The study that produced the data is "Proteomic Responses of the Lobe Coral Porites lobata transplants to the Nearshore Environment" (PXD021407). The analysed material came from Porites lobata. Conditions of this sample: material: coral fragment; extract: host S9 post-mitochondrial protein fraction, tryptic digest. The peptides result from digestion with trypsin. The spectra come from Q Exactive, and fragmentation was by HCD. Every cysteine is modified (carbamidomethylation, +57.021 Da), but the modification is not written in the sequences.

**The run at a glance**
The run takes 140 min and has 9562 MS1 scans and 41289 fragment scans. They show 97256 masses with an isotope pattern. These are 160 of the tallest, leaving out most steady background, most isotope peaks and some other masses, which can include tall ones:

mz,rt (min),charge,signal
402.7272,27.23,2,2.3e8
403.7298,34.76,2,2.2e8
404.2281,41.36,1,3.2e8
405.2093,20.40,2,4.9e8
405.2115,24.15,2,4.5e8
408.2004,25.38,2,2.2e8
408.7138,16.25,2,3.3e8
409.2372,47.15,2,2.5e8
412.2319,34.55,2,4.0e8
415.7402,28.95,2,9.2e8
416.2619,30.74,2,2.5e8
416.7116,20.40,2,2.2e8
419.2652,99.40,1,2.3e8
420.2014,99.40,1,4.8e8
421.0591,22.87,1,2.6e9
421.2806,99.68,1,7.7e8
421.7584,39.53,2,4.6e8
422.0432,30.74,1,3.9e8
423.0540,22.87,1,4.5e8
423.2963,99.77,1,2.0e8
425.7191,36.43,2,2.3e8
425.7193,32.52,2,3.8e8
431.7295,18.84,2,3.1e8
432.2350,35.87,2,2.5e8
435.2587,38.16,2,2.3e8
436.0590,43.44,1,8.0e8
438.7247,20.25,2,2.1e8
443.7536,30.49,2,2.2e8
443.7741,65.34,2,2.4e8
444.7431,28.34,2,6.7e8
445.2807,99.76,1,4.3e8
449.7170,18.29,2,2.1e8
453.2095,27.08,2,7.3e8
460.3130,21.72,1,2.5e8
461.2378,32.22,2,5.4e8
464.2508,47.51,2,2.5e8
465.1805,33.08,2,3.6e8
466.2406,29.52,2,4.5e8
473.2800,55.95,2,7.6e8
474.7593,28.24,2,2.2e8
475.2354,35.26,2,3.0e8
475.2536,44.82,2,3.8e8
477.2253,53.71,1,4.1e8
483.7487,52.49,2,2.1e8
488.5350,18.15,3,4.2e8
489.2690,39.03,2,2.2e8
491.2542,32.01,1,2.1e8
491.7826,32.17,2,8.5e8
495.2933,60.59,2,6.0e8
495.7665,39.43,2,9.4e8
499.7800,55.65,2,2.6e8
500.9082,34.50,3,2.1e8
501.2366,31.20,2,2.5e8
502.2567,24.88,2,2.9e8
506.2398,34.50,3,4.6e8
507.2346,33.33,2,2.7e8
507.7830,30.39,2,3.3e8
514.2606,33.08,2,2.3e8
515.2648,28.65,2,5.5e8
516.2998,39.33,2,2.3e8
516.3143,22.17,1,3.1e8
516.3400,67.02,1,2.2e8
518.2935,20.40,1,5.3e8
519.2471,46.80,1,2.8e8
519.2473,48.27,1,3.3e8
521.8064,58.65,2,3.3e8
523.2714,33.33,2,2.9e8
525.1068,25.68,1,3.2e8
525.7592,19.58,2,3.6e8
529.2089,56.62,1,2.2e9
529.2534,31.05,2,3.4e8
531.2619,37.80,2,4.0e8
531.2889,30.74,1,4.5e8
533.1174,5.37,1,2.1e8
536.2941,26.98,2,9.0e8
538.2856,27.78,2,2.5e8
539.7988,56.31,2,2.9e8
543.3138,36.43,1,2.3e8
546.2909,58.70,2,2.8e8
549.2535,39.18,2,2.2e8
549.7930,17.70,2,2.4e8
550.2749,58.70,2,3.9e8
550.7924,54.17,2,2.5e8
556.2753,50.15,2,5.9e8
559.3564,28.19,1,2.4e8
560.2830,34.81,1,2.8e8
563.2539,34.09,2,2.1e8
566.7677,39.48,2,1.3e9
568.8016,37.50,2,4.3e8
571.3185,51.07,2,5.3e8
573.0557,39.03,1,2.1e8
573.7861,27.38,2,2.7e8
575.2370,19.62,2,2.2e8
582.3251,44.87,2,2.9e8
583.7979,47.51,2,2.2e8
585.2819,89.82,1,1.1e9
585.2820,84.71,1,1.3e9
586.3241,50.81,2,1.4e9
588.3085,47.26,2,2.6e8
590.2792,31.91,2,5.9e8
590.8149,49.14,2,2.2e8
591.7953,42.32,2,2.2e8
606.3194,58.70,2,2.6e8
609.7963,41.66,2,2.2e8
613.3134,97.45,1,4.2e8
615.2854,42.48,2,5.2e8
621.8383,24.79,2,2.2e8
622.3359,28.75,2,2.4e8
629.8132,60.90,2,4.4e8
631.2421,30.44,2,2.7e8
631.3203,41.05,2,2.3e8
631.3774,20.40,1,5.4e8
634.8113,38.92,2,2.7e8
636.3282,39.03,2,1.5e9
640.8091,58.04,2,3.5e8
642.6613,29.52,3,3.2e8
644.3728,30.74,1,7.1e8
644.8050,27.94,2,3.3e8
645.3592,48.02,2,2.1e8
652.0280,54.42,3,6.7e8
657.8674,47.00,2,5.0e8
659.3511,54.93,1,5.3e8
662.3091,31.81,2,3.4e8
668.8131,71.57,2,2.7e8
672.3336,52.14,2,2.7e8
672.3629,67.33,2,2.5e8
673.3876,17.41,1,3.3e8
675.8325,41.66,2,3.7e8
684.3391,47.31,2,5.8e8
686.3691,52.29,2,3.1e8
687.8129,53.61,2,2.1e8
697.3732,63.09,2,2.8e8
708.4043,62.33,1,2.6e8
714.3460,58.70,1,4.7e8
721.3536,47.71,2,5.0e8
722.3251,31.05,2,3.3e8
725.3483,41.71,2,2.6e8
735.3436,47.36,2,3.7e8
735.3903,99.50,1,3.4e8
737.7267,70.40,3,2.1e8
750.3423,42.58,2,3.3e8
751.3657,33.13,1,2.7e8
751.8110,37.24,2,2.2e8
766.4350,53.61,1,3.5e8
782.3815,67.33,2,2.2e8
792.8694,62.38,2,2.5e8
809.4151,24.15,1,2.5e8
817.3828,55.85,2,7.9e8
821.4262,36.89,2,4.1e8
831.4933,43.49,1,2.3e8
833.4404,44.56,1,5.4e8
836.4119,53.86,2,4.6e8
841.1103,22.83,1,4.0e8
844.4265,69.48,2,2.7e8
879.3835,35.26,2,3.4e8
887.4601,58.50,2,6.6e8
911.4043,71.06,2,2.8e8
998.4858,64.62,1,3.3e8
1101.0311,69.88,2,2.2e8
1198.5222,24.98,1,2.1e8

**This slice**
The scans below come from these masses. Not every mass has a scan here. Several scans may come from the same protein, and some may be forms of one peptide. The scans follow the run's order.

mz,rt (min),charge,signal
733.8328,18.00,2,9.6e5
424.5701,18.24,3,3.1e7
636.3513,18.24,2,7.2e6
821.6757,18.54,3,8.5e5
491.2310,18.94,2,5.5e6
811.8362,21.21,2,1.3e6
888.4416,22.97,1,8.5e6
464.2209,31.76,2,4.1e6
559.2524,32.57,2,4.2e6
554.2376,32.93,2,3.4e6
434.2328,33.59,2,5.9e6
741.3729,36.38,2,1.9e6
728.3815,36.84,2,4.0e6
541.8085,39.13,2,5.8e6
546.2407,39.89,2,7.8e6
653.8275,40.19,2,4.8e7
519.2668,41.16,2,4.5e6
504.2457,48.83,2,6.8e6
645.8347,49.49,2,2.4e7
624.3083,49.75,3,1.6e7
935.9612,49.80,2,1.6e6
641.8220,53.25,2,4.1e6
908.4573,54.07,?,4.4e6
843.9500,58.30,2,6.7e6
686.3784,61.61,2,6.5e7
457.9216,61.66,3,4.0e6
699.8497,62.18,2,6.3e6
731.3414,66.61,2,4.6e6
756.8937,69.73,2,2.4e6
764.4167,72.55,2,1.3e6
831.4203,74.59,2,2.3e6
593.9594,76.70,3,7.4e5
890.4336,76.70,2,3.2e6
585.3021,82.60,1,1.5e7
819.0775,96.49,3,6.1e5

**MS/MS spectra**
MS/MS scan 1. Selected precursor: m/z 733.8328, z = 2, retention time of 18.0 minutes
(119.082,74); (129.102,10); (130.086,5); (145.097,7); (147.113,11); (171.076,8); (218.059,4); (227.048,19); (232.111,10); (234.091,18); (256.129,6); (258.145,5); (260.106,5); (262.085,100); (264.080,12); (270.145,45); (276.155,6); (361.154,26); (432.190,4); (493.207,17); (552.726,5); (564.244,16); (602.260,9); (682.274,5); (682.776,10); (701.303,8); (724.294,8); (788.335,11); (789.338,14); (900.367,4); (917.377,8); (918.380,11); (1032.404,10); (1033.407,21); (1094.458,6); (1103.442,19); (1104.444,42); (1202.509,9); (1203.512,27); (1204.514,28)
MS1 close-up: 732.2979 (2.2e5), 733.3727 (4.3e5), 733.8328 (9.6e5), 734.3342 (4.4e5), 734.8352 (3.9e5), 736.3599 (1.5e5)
Peptide call: ATTVEETGQDSSNK (possible)
Peak identities:
147.113: y1
129.102: y1-H2O
145.097: a2
256.129: b3-H2O
1094.458: y10
130.086: y1-NH3
Apparently also in the isolation window: TCVADESHAGCEK [z=2] - b2 262.085, y2 276.155, b3 361.154, b4 432.190, y4 493.207, y5 564.244, y6 701.303, y7 788.335, y8 917.377, y9 1032.404, y10 1103.442, y11 1202.509

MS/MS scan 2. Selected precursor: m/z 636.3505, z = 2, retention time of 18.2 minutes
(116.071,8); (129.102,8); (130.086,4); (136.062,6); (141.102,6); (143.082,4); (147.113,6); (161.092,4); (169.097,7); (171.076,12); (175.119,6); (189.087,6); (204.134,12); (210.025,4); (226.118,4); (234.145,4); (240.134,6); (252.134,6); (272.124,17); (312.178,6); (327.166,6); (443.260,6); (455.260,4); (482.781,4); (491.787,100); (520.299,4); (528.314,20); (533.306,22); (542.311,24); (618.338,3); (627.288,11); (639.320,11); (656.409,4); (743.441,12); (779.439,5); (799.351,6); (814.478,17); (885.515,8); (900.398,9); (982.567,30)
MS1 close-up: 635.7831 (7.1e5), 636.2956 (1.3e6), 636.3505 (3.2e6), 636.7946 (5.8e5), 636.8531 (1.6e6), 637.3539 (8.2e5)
Peptide call: TSTPAASKPGAVGK (confident)
Peak identities:
491.787: y11(2+)
982.567: y11
542.311: y12(2+)
533.306: y12-H2O(2+)
528.314: y6
814.478: y9
272.124: b3-H2O
204.134: y2
171.076: b2-H2O
743.441: y8
129.102: y1-H2O
885.515: y10
169.097: int(PA)
147.113: y1
189.087: b2
327.166: int(PAAS)
240.134: int(PAA)
443.260: y10(2+)
141.102: int(PA-CO)
482.781: y11-H2O(2+)
656.409: y7
455.260: int(PAASK)
143.082: int(AA)
130.086: y1-NH3
226.118: int(PGA)
161.092: a2

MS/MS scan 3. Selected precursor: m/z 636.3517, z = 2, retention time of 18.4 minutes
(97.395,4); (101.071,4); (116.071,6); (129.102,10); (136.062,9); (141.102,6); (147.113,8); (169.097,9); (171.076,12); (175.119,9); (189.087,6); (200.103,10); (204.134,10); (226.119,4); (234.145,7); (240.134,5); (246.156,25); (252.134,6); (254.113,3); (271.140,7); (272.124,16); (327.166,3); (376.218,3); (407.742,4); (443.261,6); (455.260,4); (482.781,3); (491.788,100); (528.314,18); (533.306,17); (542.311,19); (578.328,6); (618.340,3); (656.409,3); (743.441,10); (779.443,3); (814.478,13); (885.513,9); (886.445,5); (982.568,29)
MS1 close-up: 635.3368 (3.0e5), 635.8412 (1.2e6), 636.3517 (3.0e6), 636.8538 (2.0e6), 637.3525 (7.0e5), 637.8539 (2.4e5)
The same precursor as scan 2 and at about the same time. The peaks in common include scan 2's y7, y8, y9, y10, y10(2+), y11, y11(2+) and y12(2+).
Peptide call: TSTPAASKPGAVGK (confident)
Peak identities:
491.788: y11(2+)
982.568: y11
542.311: y12(2+)
528.314: y6
533.306: y12-H2O(2+)
272.124: b3-H2O
814.478: y9
171.076: b2-H2O
129.102: y1-H2O
204.134: y2
743.441: y8
169.097: int(PA)
885.513: y10
147.113: y1
189.087: b2
141.102: int(PA-CO)
443.261: y10(2+)
240.134: int(PAA)
226.119: int(PGA)
455.260: int(PAASK)
407.742: y9(2+)
482.781: y11-H2O(2+)
327.166: int(PAAS)
656.409: y7

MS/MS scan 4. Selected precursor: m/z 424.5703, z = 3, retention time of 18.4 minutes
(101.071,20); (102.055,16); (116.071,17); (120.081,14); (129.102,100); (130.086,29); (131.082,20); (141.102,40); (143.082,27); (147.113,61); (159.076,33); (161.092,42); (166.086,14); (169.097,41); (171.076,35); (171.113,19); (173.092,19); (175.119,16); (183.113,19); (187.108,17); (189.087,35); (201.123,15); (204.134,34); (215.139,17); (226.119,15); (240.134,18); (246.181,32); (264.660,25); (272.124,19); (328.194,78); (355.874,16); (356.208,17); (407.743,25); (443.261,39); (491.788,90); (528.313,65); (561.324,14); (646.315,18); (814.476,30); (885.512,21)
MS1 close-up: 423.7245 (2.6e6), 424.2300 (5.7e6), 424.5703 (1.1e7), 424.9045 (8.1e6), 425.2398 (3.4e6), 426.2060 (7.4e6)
Same neutral mass as scan 3, at another charge and at about the same time. Shared peaks include scan 3's y1, y2, y6, y9, y9(2+), y10, y10(2+) and y11(2+).
Peptide call: TSTPAASKPGAVGK (confident)
Peak identities:
129.102: y1-H2O
491.788: y11(2+)
328.194: y11(3+)
528.313: y6
147.113: y1
161.092: a2
169.097: int(PA)
141.102: int(PA-CO)
443.261: y10(2+)
189.087: b2
171.076: b2-H2O
204.134: y2
159.076: int(AS)
814.476: y9
130.086: y1-NH3
143.082: int(AA)
264.660: y6(2+)
407.743: y9(2+)
885.512: y10
131.082: int(AS-CO)
272.124: b3-H2O
171.113: int(AV)
240.134: int(PAA)
187.108: y2-NH3
226.119: int(PGA)

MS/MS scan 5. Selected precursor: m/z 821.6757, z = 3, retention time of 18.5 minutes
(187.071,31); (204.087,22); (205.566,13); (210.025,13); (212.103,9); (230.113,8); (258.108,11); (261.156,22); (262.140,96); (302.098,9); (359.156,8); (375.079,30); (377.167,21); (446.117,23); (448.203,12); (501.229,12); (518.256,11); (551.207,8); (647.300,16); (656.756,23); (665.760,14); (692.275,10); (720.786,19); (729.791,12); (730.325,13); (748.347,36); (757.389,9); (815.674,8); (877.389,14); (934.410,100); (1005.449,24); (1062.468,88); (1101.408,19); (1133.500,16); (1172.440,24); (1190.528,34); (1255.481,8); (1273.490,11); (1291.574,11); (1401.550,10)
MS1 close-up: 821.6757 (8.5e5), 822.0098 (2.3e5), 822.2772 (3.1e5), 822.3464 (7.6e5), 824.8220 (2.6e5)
Peptide call: GEDSSASHSDQATGAGAGETEQENK (confident)
Peak identities:
934.410: y8
1062.468: y10
748.347: y6
1190.528: y12
187.071: b2
1172.440: b12
1005.449: y9
656.756: b14-H2O(2+)
261.156: y2
720.786: b16-H2O(2+)
1101.408: b11
1133.500: y11
647.300: y5
877.389: y7
665.760: b14(2+)
501.229: y4-NH3
729.791: b16(2+)
1291.574: y13
1273.490: b13
518.256: y4
258.108: int(EQ)
1401.550: b15
692.275: b15-H2O(2+)
302.098: b3
212.103: int(ATG-H2O)
359.156: int(TEQ)
551.207: b11(2+)
815.674: prec-H2O(3+)
1255.481: b13-H2O
230.113: int(ATG)

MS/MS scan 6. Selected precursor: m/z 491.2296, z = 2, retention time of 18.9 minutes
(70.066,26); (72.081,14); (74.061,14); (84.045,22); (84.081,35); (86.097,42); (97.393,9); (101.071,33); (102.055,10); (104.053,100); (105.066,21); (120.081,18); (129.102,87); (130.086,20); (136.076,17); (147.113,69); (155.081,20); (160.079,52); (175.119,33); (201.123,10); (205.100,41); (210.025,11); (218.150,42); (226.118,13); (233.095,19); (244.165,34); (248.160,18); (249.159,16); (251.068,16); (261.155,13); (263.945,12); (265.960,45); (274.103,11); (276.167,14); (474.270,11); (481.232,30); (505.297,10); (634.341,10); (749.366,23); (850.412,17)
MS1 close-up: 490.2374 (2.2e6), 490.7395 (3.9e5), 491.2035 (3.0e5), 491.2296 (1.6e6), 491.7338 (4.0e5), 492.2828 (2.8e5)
Peptide call: MTDEGTVTK (probable)
Peak identities:
104.053: imm M
129.102: y1-H2O
147.113: y1
205.100: a2
84.081: imm K-NH3
749.366: y7
84.045: imm E-H2O
130.086: y1-NH3
233.095: b2
248.160: y2
850.412: y8
72.081: imm V
74.061: imm T
505.297: y5
102.055: imm E
634.341: y6

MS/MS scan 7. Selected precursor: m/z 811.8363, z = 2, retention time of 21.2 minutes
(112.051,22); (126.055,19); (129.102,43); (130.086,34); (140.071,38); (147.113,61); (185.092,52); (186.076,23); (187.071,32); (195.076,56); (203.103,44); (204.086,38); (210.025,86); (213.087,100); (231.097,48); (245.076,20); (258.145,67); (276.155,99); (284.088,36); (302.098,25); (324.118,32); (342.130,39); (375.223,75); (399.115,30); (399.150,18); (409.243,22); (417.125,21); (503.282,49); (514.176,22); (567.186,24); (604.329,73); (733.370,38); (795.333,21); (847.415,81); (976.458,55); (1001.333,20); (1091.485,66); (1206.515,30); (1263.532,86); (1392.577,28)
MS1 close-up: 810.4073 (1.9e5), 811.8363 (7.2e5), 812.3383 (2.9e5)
Peptide call: ETEGDDENETQVEK (confident)
Peak identities:
213.087: b2-H2O
276.155: y2
1263.532: y11
847.415: y7
375.223: y3
604.329: y5
258.145: y2-H2O
1091.485: y9
147.113: y1
976.458: y8
503.282: y4
231.097: b2
203.103: a2
129.102: y1-H2O
342.130: b3-H2O
733.370: y6
284.088: int(EGD-H2O)
130.086: y1-NH3
187.071: int(EG)
1206.515: y10
1392.577: y12
302.098: int(EGD)
514.176: b5-H2O
417.125: int(EGDD)
245.076: int(DE)
1001.333: b9-H2O
399.150: b4-H2O

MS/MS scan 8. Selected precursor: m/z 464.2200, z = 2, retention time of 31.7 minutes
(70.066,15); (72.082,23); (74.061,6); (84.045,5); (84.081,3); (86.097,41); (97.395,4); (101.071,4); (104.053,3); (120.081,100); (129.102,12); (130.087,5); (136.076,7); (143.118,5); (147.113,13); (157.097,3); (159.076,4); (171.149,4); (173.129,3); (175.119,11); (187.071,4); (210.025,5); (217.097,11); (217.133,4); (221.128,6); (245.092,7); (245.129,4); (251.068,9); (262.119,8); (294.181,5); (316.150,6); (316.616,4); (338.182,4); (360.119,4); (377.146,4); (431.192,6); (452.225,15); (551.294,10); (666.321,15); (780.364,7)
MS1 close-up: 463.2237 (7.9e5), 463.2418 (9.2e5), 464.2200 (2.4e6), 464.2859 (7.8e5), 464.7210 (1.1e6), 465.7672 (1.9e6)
Peptide call: FNDVNYR (confident)
Peak identities:
120.081: imm F
72.082: imm V
666.321: y5
452.225: y3
175.119: y1
551.294: y4
262.119: b2
780.364: y6
136.076: imm Y
245.092: b2-NH3
338.182: y2
377.146: b3
360.119: b3-NH3

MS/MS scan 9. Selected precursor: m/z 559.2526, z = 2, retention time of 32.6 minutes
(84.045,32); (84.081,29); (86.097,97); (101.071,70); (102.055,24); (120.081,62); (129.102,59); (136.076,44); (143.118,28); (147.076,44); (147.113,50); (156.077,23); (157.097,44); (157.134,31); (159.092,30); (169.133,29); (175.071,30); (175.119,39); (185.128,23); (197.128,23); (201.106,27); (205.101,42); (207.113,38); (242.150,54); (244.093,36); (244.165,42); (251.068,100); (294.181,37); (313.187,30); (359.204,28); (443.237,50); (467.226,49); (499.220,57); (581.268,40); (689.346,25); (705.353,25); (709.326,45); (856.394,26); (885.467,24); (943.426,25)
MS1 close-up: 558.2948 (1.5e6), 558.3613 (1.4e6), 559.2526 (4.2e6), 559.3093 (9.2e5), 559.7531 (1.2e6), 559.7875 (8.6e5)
Peptide call: SSSFQNYER (probable)
Peak identities:
101.071: imm Q
120.081: imm F
467.226: y3
709.326: y5
147.076: a2
136.076: imm Y
581.268: y4
175.119: y1
244.093: b3-H2O
84.045: imm E-H2O
175.071: b2
856.394: y6
943.426: y7
102.055: imm E

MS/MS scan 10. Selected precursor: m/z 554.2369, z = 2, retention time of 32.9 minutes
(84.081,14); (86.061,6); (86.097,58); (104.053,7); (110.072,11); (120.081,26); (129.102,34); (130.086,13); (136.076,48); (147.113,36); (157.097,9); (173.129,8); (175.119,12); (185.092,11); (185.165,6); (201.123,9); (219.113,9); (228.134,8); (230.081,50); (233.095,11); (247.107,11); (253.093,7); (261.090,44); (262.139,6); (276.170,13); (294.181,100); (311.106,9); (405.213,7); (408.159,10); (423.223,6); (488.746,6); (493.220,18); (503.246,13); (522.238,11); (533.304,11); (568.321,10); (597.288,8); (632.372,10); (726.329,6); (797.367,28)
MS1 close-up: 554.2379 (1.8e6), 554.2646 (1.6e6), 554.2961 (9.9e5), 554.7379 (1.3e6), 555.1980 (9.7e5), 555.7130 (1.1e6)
Peptide call: YM(+15.99)AEFSTDK (confident)
Peak identities:
136.076: imm Y
147.113: y1
129.102: y1-H2O
797.367: y7
120.081: imm F
84.081: imm K-NH3
130.086: y1-NH3
522.238: prec-CH4SO(2+)
247.107: b2-CH4SO
311.106: b2
597.288: y5
104.053: imm M
262.139: y2
726.329: y6

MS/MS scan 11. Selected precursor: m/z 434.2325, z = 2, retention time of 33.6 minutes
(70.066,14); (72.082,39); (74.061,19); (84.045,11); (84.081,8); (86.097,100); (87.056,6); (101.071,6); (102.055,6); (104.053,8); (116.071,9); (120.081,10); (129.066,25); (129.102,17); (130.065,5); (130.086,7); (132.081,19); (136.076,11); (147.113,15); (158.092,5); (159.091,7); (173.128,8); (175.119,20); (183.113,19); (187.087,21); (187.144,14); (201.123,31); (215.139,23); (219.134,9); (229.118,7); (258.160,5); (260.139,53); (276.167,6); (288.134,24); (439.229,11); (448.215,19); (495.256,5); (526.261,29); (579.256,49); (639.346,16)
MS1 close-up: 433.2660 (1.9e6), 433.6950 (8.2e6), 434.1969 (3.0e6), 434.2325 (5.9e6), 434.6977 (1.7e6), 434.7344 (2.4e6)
Peptide call: EVLSYTR (probable)
Peak identities:
86.097: imm L/I
72.082: imm V
201.123: a2
526.261: y4
175.119: y1
74.061: imm T
639.346: y5
84.045: imm E-H2O
439.229: y3
136.076: imm Y
229.118: b2
102.055: a1
276.167: y2
158.092: y1-NH3

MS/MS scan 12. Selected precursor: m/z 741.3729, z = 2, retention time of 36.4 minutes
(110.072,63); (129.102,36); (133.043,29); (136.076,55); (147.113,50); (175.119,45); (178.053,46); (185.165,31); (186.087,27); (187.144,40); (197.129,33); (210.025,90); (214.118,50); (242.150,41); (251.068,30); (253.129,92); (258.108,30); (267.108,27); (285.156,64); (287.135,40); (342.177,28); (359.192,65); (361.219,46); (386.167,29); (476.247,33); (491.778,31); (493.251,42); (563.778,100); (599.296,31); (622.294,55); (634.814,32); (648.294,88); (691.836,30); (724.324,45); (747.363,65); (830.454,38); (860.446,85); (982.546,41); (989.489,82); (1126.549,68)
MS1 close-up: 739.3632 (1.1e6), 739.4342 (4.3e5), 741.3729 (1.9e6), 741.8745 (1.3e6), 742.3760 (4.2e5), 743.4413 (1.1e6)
Peptide call: VNAAHELVGDDVSR (confident)
Peak identities:
563.778: y10(2+)
648.294: y6
860.446: y8
989.489: y9
1126.549: y10
747.363: y7
285.156: b3
110.072: imm H
622.294: b6
214.118: b2
361.219: y3
175.119: y1
493.251: b5
476.247: y4
634.814: y12(2+)
599.296: y11(2+)
691.836: y13(2+)
267.108: int(HE)
186.087: int(NA)

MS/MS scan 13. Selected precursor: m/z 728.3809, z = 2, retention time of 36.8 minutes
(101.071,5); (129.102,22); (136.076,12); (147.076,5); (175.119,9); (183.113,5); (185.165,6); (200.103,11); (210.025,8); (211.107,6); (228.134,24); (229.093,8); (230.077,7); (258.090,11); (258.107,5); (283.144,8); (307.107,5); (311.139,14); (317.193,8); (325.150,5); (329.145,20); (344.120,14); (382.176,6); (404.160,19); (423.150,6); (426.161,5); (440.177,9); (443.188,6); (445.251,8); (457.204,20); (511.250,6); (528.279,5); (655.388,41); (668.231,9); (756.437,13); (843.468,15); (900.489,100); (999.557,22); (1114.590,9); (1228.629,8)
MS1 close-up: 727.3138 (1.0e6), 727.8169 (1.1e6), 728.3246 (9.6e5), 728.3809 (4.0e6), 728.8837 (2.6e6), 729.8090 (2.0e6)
Peptide call: LNNDVGSTPIQAAR (confident)
Peak identities:
900.489: y9
655.388: y6
228.134: b2
999.557: y10
457.204: b4
329.145: int(NDV)
843.468: y8
344.120: int(NND)
756.437: y7
200.103: int(QA)
175.119: y1
440.177: b4-NH3
1114.590: y11
1228.629: y12
229.093: int(NN)
317.193: y3
445.251: y4
230.077: int(ND)
443.188: int(NNDV)
211.107: b2-NH3
101.071: imm Q
325.150: b3-NH3

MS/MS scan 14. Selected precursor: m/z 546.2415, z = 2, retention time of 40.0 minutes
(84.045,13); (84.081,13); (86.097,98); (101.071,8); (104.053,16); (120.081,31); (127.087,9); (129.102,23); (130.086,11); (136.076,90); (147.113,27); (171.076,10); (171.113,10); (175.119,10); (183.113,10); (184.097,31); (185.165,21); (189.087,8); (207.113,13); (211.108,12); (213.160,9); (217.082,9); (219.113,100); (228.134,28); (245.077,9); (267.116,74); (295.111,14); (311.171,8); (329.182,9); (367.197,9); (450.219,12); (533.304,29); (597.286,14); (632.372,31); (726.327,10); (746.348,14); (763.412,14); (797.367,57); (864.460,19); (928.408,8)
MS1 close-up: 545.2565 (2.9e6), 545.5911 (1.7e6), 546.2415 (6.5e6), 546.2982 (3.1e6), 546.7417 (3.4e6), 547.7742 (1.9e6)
Relative to scan 10, this peptide measures about 15.99 Da lighter. Recurring here: scan 10's y1, y5, y6 and y7. Shifted by that mass: scan 10's b2 to 295.111.
Peptide call: YMAEFSTDK (confident)
Peak identities:
136.076: imm Y
267.116: a2
797.367: y7
120.081: imm F
147.113: y1
129.102: y1-H2O
104.053: imm M
295.111: b2
597.286: y5
84.045: imm E-H2O
84.081: imm K-NH3
450.219: y4
130.086: y1-NH3
726.327: y6
928.408: y8
Apparently also in the isolation window: LNTMVTSAVR [z=2] - y1 175.119, b2 228.134, b3 329.182, y5 533.304, y6 632.372, y7 763.412, y8 864.460

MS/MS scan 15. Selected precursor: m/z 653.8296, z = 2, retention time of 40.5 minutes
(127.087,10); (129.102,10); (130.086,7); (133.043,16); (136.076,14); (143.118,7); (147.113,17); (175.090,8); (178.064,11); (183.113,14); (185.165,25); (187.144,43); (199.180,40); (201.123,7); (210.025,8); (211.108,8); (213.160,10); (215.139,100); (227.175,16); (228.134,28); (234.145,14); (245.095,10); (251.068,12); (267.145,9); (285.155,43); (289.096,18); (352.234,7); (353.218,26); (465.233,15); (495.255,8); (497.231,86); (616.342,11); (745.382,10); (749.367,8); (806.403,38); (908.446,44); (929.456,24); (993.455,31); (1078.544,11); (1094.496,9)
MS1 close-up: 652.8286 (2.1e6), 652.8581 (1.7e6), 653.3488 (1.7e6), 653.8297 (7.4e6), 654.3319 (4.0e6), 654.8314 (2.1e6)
Peptide call: TLVPM(+15.99)AVDTESK (probable)
Peak identities:
215.139: b2
497.231: y9(2+)
187.144: a2
993.455: y9
929.456: y9-CH4SO
147.113: y1
465.233: y9-CH4SO(2+)
234.145: y2
129.102: y1-H2O
749.367: y7
130.086: y1-NH3
Apparently also in the isolation window: LNGIYENNLQK [z=2] - b2 228.134, b3 285.155, y5 616.342, y6 745.382, y7 908.446

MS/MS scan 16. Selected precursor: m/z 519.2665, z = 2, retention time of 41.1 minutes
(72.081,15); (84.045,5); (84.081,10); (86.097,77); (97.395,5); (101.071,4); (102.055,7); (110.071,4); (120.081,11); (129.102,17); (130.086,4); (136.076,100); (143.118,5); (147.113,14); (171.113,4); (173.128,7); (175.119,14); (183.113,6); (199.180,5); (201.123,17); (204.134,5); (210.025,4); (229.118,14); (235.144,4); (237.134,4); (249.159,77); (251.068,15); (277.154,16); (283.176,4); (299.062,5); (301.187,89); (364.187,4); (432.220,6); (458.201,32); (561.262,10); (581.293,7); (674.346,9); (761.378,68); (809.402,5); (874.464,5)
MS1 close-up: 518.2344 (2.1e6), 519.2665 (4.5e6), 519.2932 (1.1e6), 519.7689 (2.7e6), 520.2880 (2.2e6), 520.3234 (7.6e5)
Peptide call: YLSLEQER (confident)
Peak identities:
136.076: imm Y
86.097: imm L/I
249.159: a2
761.378: y6
201.123: int(LS)
277.154: b2
175.119: y1
561.262: y4
674.346: y5
173.128: int(LS-CO)
102.055: imm E
432.220: y3
183.113: int(LS-H2O)
84.045: imm E-H2O
874.464: y7
364.187: b3
101.071: imm Q

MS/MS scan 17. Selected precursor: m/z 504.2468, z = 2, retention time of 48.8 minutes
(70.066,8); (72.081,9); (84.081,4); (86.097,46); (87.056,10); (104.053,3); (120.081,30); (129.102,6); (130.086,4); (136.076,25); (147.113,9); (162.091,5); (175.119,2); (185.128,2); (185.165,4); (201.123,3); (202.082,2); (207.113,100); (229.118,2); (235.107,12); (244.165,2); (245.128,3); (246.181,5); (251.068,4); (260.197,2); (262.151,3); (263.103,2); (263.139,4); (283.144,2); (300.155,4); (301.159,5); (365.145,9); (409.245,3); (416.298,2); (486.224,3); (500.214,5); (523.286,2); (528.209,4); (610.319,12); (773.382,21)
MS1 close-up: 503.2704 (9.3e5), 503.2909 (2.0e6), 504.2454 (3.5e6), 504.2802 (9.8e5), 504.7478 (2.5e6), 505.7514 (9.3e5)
Peptide call: SFYSNYVK (confident)
Peak identities:
207.113: a2
120.081: imm F
136.076: imm Y
773.382: y6
235.107: b2
610.319: y5
87.056: imm N
72.081: imm V
147.113: y1
365.145: int(YSN)
129.102: y1-H2O
246.181: y2
130.086: y1-NH3
84.081: imm K-NH3
528.209: int(YSNY)
263.139: int(YV)
409.245: y3
523.286: y4
202.082: int(SN)

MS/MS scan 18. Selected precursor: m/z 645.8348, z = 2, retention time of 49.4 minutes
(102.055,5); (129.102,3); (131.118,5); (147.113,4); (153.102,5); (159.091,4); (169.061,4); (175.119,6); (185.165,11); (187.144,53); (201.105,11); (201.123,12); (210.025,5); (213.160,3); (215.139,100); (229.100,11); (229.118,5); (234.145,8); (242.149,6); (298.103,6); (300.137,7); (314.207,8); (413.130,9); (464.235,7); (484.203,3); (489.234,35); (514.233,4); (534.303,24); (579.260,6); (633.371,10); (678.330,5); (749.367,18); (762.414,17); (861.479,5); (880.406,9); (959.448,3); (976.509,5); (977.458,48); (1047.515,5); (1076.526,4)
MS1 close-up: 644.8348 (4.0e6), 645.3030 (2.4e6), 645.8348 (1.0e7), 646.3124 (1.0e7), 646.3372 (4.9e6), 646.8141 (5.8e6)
Against scan 15, this peptide measures about 15.99 Da lighter. Recurring here: scan 15's b2, y1, y2 and y7. Moved by the same mass, divided by the ion's charge: scan 15's y9 to 977.458, y9(2+) to 489.234.
Peptide call: TLVPMAVDTESK (confident)
Peak identities:
215.139: b2
187.144: a2
977.458: y9
489.234: y9(2+)
749.367: y7
201.105: int(PM-CO)
185.165: int(LV-CO)
229.100: int(PM)
880.406: y8
314.207: b3
234.145: y2
464.235: y4
300.137: int(PMA)
579.260: y5
102.055: imm E
678.330: y6
1076.526: y10
514.233: int(PMAVD)
147.113: y1
213.160: int(LV)
129.102: y1-H2O
959.448: y9-H2O
Apparently also in the isolation window: EGEDVEVPYVR [z=2] - y1 175.119, y4 534.303, y5 633.371, y6 762.414, y7 861.479, y8 976.509

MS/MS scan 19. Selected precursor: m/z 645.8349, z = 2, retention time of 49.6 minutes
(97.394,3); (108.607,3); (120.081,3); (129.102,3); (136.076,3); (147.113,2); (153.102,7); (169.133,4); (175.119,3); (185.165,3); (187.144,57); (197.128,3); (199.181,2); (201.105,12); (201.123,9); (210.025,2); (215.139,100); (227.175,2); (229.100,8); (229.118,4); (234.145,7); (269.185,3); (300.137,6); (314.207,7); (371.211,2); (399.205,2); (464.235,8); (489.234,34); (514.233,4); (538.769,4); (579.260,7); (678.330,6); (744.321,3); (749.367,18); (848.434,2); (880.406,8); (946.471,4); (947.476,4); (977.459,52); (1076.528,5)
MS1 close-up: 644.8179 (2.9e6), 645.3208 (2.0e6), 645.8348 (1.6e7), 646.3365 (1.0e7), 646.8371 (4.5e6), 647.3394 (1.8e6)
Same precursor as scan 18 and at about the same time. The peaks in common include scan 18's y4, y5, y6, y7, y8, y9, y9(2+) and y10.
Peptide call: TLVPMAVDTESK (confident)
Peak identities:
215.139: b2
187.144: a2
977.459: y9
489.234: y9(2+)
749.367: y7
201.105: int(PM-CO)
880.406: y8
464.235: y4
229.100: int(PM)
234.145: y2
314.207: b3
579.260: y5
678.330: y6
300.137: int(PMA)
1076.528: y10
538.769: y10(2+)
514.233: int(PMAVD)
129.102: y1-H2O
197.128: b2-H2O
147.113: y1
399.205: int(VPMA)

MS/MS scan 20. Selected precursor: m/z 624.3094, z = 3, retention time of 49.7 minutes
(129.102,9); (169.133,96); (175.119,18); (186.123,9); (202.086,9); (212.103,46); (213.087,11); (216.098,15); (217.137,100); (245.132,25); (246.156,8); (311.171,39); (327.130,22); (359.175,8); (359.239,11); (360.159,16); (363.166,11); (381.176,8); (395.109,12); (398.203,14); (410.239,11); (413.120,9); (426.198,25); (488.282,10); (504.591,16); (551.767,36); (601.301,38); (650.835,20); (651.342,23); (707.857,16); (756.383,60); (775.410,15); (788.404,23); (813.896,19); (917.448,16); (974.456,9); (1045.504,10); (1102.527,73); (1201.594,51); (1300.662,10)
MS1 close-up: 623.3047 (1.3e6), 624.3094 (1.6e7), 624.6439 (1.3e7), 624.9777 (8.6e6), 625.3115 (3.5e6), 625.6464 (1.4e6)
Peptide call: IMDPNVVGQEHYEIAR (confident)
Peak identities:
217.137: a2
1102.527: y9
756.383: y13(2+)
1201.594: y10
212.103: int(PN)
311.171: int(PNV)
601.301: y10(2+)
551.767: y9(2+)
245.132: b2
426.198: int(DPNV)
651.342: y5
788.404: y6
327.130: int(DPN)
650.835: y11(2+)
813.896: y14(2+)
175.119: y1
504.591: y13(3+)
707.857: y12(2+)
917.448: y7
360.159: b3
359.239: y3
410.239: int(PNVV)
213.087: int(DP)
1045.504: y8
488.282: y4
1300.662: y11
246.156: y2

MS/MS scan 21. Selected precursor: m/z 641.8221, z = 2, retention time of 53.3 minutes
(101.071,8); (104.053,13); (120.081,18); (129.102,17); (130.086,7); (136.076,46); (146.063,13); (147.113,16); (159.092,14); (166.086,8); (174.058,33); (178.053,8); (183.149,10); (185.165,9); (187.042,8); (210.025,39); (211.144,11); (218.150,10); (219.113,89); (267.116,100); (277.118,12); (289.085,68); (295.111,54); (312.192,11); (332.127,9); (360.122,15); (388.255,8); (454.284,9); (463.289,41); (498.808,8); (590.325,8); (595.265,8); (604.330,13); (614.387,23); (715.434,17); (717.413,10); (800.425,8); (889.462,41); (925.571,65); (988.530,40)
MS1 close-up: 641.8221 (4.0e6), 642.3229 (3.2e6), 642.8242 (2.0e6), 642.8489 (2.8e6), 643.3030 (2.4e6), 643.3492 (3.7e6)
Peptide call: YMVGDISEAVAK (confident)
Peak identities:
267.116: a2
295.111: b2
136.076: imm Y
889.462: y9
988.530: y10
129.102: y1-H2O
147.113: y1
604.330: y6
104.053: imm M
218.150: y2
717.413: y7
388.255: y4
130.086: y1-NH3

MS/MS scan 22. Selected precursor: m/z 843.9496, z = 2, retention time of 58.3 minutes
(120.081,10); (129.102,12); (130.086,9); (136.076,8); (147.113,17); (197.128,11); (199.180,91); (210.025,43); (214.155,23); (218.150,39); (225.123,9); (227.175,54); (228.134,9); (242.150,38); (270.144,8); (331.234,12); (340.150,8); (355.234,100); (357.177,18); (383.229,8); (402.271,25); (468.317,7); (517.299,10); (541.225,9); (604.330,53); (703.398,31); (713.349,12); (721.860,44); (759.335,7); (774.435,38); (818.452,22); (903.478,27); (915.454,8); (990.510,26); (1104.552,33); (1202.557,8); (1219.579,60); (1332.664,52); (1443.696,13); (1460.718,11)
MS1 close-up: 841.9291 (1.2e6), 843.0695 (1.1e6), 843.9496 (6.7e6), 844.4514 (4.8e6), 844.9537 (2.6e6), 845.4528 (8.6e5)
Peptide call: LIQLDNSEAVSDAIAK (confident)
Peak identities:
355.234: b3
199.180: a2
1219.579: y12
227.175: b2
604.330: y6
1332.664: y13
721.860: y14-H2O(2+)
218.150: y2
242.150: int(IQ)
774.435: y8
1104.552: y11
703.398: y7
903.478: y9
990.510: y10
402.271: y4
214.155: int(IQ-CO)
357.177: int(QLD)
147.113: y1
1443.696: y14-NH3
129.102: y1-H2O
331.234: y3
1460.718: y14
517.299: y5
130.086: y1-NH3
1202.557: y12-NH3
468.317: b4

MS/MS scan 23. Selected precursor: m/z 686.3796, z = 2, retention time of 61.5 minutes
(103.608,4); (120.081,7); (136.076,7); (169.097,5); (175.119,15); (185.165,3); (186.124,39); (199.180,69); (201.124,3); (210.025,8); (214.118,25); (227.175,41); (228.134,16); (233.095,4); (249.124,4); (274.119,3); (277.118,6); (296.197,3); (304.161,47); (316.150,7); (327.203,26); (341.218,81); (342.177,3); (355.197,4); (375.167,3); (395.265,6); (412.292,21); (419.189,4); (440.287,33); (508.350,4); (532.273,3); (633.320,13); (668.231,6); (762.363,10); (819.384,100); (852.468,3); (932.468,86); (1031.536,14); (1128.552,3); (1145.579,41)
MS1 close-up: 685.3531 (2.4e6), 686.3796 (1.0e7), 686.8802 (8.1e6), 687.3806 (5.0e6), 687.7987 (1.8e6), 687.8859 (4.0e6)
Peptide call: IINVIGETIDER (confident)
Peak identities:
819.384: y7
932.468: y8
341.218: b3
199.180: a2
304.161: y2
1145.579: y10
227.175: b2
186.124: int(NV-CO)
440.287: b4
327.203: int(INV)
214.118: int(NV)
412.292: a4
228.134: int(IN)
175.119: y1
1031.536: y9
633.320: y5
762.363: y6
419.189: y3
532.273: y4
1128.552: y10-NH3

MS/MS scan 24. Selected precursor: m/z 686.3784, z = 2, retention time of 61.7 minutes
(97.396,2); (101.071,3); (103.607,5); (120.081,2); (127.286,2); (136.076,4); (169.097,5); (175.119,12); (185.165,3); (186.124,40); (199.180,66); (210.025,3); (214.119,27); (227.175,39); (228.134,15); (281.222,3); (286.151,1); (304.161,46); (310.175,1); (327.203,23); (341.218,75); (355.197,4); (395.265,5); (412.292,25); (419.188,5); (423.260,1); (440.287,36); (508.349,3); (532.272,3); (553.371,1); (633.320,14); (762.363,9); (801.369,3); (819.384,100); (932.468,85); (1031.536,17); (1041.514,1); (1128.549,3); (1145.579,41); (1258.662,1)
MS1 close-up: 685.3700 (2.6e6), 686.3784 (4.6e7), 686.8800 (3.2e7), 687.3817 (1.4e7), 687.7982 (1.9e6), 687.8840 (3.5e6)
Same precursor as scan 23 and at about the same time. Shared peaks include scan 23's y3, y4, y5, y6, y7, y8, y9 and y10.
Peptide call: IINVIGETIDER (confident)
Peak identities:
819.384: y7
932.468: y8
341.218: b3
199.180: a2
304.161: y2
1145.579: y10
186.124: int(NV-CO)
227.175: b2
440.287: b4
214.119: int(NV)
412.292: a4
327.203: int(INV)
1031.536: y9
228.134: int(IN)
633.320: y5
175.119: y1
762.363: y6
419.188: y3
532.272: y4
801.369: y7-H2O
1128.549: y10-NH3
423.260: b4-NH3
286.151: y2-H2O
553.371: b5
1258.662: y11

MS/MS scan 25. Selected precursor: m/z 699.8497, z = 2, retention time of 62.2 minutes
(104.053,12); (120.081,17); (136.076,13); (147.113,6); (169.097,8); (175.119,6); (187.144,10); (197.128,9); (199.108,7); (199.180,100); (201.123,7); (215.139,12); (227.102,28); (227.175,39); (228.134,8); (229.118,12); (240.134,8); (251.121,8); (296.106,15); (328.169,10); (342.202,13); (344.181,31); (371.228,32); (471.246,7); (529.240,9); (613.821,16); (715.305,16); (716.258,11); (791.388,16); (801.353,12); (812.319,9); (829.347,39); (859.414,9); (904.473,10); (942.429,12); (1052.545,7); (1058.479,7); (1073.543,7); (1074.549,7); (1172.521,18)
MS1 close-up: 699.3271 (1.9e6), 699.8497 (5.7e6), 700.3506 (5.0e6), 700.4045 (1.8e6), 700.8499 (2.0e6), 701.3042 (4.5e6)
Peptide call: ILNGEYDHLPEV (likely)
Peak identities:
199.180: a2
227.175: b2
344.181: y3
1172.521: y10
136.076: imm Y
942.429: b8
229.118: y2-H2O
529.240: int(YDHL)
1058.479: y9

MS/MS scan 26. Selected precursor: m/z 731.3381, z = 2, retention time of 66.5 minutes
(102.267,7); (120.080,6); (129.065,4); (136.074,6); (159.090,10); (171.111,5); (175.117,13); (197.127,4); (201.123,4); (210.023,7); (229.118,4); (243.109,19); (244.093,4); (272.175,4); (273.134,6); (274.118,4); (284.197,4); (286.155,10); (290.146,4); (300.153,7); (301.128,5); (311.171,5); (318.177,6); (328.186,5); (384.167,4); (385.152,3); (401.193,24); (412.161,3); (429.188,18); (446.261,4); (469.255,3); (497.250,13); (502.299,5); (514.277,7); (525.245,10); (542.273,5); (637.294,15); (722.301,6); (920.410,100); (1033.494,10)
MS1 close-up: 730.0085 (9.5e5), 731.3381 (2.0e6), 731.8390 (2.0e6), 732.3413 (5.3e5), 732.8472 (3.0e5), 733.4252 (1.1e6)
Peptide call: GANWIPADAFEDR (probable)
Peak identities:
920.410: y8
401.193: a4
243.109: b3
429.188: b4
637.294: y5
175.117: y1
1033.494: y9
525.245: b5-NH3
159.090: imm W
514.277: a5
120.080: imm F
273.134: int(NW-CO)
301.128: int(NW)
542.273: b5
129.065: b2
290.146: y2
412.161: b4-NH3

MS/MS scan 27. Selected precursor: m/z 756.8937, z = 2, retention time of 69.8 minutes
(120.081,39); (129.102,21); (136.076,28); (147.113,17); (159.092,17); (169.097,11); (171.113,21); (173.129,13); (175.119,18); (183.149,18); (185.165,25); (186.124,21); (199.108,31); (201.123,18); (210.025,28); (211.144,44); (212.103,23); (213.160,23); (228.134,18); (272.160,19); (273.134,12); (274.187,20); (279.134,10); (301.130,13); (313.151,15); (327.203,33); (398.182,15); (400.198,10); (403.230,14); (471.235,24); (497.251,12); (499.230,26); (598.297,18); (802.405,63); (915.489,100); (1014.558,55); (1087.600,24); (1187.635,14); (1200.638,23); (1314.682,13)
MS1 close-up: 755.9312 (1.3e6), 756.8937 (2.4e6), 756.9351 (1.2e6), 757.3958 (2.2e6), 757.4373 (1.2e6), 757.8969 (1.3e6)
Peptide call: TPNWVIGNLDEVR (confident)
Peak identities:
915.489: y8
802.405: y7
1014.558: y9
199.108: b2
499.230: b4
185.165: int(VI-CO)
471.235: a4
212.103: int(PN)
1200.638: y10
213.160: int(VI)
171.113: a2
274.187: y2
175.119: y1
598.297: b5
228.134: int(NL)
159.092: imm W
313.151: b3
398.182: int(PNW)
403.230: y3
301.130: int(NW)
1314.682: y11
497.251: int(PNWV)
273.134: int(NW-CO)
400.198: int(NWV)

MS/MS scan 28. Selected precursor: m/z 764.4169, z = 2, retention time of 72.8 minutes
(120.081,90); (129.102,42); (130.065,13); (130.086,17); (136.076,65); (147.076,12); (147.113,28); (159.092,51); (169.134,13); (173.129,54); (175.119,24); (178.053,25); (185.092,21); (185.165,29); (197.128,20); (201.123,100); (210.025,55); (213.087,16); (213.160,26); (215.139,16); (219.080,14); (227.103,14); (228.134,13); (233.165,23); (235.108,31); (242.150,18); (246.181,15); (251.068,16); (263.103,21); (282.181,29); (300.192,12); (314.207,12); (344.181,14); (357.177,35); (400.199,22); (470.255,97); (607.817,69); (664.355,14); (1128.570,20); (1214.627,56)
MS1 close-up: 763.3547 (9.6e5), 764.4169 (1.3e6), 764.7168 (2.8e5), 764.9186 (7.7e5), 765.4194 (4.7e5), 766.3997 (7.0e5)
Peptide call: SLLPSIQELDGEKV (possible); else VLSVPEINEWVNK via the M+1 peak (unlikely)
More than one sequence is compatible with the scan.
Peak identities, assuming the first:
201.123: b2
607.817: y11(2+)
1214.627: y11
173.129: a2
246.181: y2
664.355: y12(2+)
314.207: b3

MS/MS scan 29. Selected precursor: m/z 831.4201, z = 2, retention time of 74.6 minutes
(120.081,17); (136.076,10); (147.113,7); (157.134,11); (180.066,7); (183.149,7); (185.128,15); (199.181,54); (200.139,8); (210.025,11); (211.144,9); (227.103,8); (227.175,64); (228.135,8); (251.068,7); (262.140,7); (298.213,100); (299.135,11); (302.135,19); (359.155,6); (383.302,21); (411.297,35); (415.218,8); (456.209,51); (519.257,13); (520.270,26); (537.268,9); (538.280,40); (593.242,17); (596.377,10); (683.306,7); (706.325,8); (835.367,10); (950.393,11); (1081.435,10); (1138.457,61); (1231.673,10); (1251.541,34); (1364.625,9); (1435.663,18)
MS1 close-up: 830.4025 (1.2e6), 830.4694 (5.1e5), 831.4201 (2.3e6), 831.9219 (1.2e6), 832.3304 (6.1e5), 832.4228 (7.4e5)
Peptide call: IIAILGMDELSEDDK (confident)
Peak identities:
298.213: b3
227.175: b2
1138.457: y10
199.181: a2
411.297: b4
1251.541: y11
383.302: a4
1435.663: y13
593.242: y5
185.128: int(IA)
950.393: y8
157.134: int(IA-CO)
1081.435: y9
835.367: y7
1364.625: y12
706.325: y6
147.113: y1
262.140: y2
359.155: y3-H2O

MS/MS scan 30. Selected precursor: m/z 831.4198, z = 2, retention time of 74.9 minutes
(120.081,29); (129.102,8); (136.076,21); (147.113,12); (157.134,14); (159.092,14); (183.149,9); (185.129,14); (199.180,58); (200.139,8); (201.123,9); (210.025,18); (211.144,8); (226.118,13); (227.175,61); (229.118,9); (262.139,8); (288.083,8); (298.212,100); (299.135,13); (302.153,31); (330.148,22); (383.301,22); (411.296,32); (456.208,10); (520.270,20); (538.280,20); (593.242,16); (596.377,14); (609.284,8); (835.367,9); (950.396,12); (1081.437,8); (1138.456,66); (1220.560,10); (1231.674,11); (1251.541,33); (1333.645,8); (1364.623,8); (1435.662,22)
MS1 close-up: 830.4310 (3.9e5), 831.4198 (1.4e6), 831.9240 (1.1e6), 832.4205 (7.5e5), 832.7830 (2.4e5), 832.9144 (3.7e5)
The same precursor as scan 29 and at about the same time. Recurring here: scan 29's y5, y7, y8, y9, y10, y11, y12 and y13.
Peptide call: IIAILGMDELSEDDK (confident)
Peak identities:
298.212: b3
1138.456: y10
227.175: b2
199.180: a2
1251.541: y11
411.296: b4
302.153: int(LGM)
383.301: a4
1435.662: y13
593.242: y5
157.134: int(IA-CO)
185.129: int(IA)
147.113: y1
950.396: y8
201.123: int(LS)
835.367: y7
129.102: y1-H2O
1364.623: y12
1081.437: y9
262.139: y2

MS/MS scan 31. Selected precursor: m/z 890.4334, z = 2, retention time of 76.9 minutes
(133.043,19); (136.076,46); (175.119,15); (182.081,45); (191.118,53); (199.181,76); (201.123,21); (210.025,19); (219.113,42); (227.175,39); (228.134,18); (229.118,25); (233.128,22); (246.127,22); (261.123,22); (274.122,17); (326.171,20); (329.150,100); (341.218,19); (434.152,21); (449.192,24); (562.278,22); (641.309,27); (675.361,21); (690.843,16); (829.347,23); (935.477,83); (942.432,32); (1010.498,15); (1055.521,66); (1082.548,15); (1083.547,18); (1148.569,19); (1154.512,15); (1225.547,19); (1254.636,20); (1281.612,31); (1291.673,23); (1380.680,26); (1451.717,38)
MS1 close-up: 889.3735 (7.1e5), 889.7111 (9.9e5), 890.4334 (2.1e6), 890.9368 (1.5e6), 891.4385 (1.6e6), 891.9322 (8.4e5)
Peptide call: ILNGEYDHLPEVAFY (confident)
Peak identities:
329.150: y2
199.181: a2
1055.521: b9
191.118: int(AF-CO)
136.076: imm Y
182.081: y1
219.113: int(AF)
227.175: b2
1451.717: b13
942.432: b8
1281.612: b11
641.309: b11(2+)
1380.680: b12
229.118: int(EV)
201.123: int(EV-CO)
326.171: int(PEV)
341.218: b3
228.134: int(LN)
690.843: b12(2+)

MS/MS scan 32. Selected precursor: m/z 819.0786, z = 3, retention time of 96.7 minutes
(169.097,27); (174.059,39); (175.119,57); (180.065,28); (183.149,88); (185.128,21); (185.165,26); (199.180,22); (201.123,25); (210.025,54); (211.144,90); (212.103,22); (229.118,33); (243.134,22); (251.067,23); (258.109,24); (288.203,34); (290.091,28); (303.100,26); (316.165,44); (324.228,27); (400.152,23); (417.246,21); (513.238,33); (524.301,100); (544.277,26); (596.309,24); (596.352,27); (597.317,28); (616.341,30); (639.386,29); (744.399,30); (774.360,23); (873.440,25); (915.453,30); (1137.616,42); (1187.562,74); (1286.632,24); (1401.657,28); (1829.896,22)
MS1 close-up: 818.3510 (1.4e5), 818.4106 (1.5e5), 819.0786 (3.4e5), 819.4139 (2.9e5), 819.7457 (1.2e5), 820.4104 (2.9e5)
Peptide call: (+42.01)-MEPILPAFIDVGEQEQAQEIR (confident)
Peak identities:
1187.562: y10
175.119: y1
316.165: int(PAF)
174.059: b1
288.203: y2
513.238: b4
744.399: y6
915.453: y16(2+)
616.341: y5
639.386: int(PILPAF)
1401.657: y12
324.228: int(PIL)
303.100: b2
544.277: int(PAFID)
873.440: y7
1286.632: y11
400.152: b3
1829.896: y16
417.246: y3

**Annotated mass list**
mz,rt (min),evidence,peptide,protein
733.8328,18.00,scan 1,ATTVEETGQDSSNK (uncertain),"Uncharacterized protein (A0ABN8NEK7), if the peptide is right"
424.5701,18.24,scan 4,TSTPAASKPGAVGK,ATP synthase subunit beta (A0ABN8QMF7)
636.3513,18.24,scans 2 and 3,TSTPAASKPGAVGK,ATP synthase subunit beta (A0ABN8QMF7)
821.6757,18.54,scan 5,GEDSSASHSDQATGAGAGETEQENK,Uncharacterized protein (A0ABN8NEK7)
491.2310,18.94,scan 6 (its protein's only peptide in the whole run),MTDEGTVTK,Nucleophosmin (A0ABN8NPK0) (rests on one peptide)
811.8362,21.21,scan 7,ETEGDDENETQVEK,Uncharacterized protein (A0ABN8NEK7)
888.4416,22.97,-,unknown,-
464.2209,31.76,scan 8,FNDVNYR,Beta-mannosidase (A0ABN8MUK9)
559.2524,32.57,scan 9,SSSFQNYER,procollagen-proline 4-dioxygenase (A0ABN8Q465)
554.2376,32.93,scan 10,YM(+15.99)AEFSTDK,14-3-3 domain-containing protein (A0ABN8PSS7)
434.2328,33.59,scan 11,EVLSYTR,Glycosyl hydrolase family 13 catalytic domain-containing protein (A0ABN8NQH3)
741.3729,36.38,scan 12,VNAAHELVGDDVSR,procollagen-proline 4-dioxygenase (A0ABN8Q465)
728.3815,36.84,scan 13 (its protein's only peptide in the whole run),LNNDVGSTPIQAAR,"Phosphate carrier protein, mitochondrial (A0ABN8PDQ7) (rests on one peptide)"
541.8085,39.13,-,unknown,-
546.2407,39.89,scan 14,YMAEFSTDK,14-3-3 domain-containing protein (A0ABN8PSS7)
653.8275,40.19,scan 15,TLVPM(+15.99)AVDTESK,14-3-3 domain-containing protein (A0ABN8PSS7)
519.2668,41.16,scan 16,YLSLEQER,procollagen-proline 4-dioxygenase (A0ABN8Q465)
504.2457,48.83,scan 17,SFYSNYVK,Glycosyl hydrolase family 13 catalytic domain-containing protein (A0ABN8NQH3)
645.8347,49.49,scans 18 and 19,TLVPMAVDTESK,14-3-3 domain-containing protein (A0ABN8PSS7)
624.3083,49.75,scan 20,IMDPNVVGQEHYEIAR,ATP synthase subunit beta (A0ABN8QMF7)
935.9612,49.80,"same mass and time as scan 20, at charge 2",IMDPNVVGQEHYEIAR,ATP synthase subunit beta (A0ABN8QMF7)
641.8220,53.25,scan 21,YMVGDISEAVAK,ATP synthase subunit beta (A0ABN8QMF7)
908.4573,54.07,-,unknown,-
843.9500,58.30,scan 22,LIQLDNSEAVSDAIAK,procollagen-proline 4-dioxygenase (A0ABN8Q465)
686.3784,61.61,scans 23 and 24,IINVIGETIDER,ATP synthase subunit beta (A0ABN8QMF7)
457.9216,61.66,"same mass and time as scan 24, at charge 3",IINVIGETIDER,ATP synthase subunit beta (A0ABN8QMF7)
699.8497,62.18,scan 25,ILNGEYDHLPEV (uncertain),"ATP synthase subunit beta (A0ABN8QMF7), if the peptide is right"
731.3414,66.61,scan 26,GANWIPADAFEDR,Beta-mannosidase (A0ABN8MUK9)
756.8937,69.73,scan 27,TPNWVIGNLDEVR,Glycosyl hydrolase family 13 catalytic domain-containing protein (A0ABN8NQH3)
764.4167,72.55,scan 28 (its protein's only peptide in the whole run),SLLPSIQELDGEKV (uncertain),"Geranylgeranyl transferase type-2 subunit alpha (A0ABN8P1Z4), if the peptide is right (rests on one peptide)"
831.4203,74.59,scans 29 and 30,IIAILGMDELSEDDK,ATP synthase subunit beta (A0ABN8QMF7)
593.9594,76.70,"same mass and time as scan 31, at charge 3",ILNGEYDHLPEVAFY,ATP synthase subunit beta (A0ABN8QMF7)
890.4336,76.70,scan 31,ILNGEYDHLPEVAFY,ATP synthase subunit beta (A0ABN8QMF7)
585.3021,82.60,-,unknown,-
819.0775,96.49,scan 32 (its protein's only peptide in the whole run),(+42.01)-MEPILPAFIDVGEQEQAQEIR,Eukaryotic translation initiation factor 3 subunit M (A0ABN8QC65) (rests on one peptide)

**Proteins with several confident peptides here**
- Scans 2, 3, 4, 20, 21, 23, 24, 29, 30 and 31: 6 peptides of ATP synthase subunit beta (PLOB_00007188, A0ABN8QMF7). These scans cover residues 60-73, 155-166, 418-433, 448-462 and 505-530 of its 539 residues. Scan 25 may belong here too.
- Scans 5 and 7: 2 peptides of Uncharacterized protein (PLOB_00011166, A0ABN8NEK7). These scans cover residues 91-115 and 666-679 of its 1184 residues. Scan 1 may belong here too.
- Scans 8 and 26: 2 peptides of Beta-mannosidase (PLOB_00031230, A0ABN8MUK9). These scans cover residues 65-71 and 353-365 of its 882 residues.
- Scans 9, 12, 16 and 22: 4 peptides of procollagen-proline 4-dioxygenase (PLOB_00001998, A0ABN8Q465). These scans cover residues 51-58, 69-82, 107-122 and 291-299 of its 539 residues.
- Scans 10, 14, 15, 18 and 19: 2 peptides of 14-3-3 domain-containing protein (PLOB_00047451, A0ABN8PSS7). These scans cover residues 110-121 and 134-142 of its 262 residues.
- Scans 11, 17 and 27: 3 peptides of Glycosyl hydrolase family 13 catalytic domain-containing protein (PLOB_00024379, A0ABN8NQH3). These scans cover residues 400-412, 500-507 and 530-536 of its 605 residues.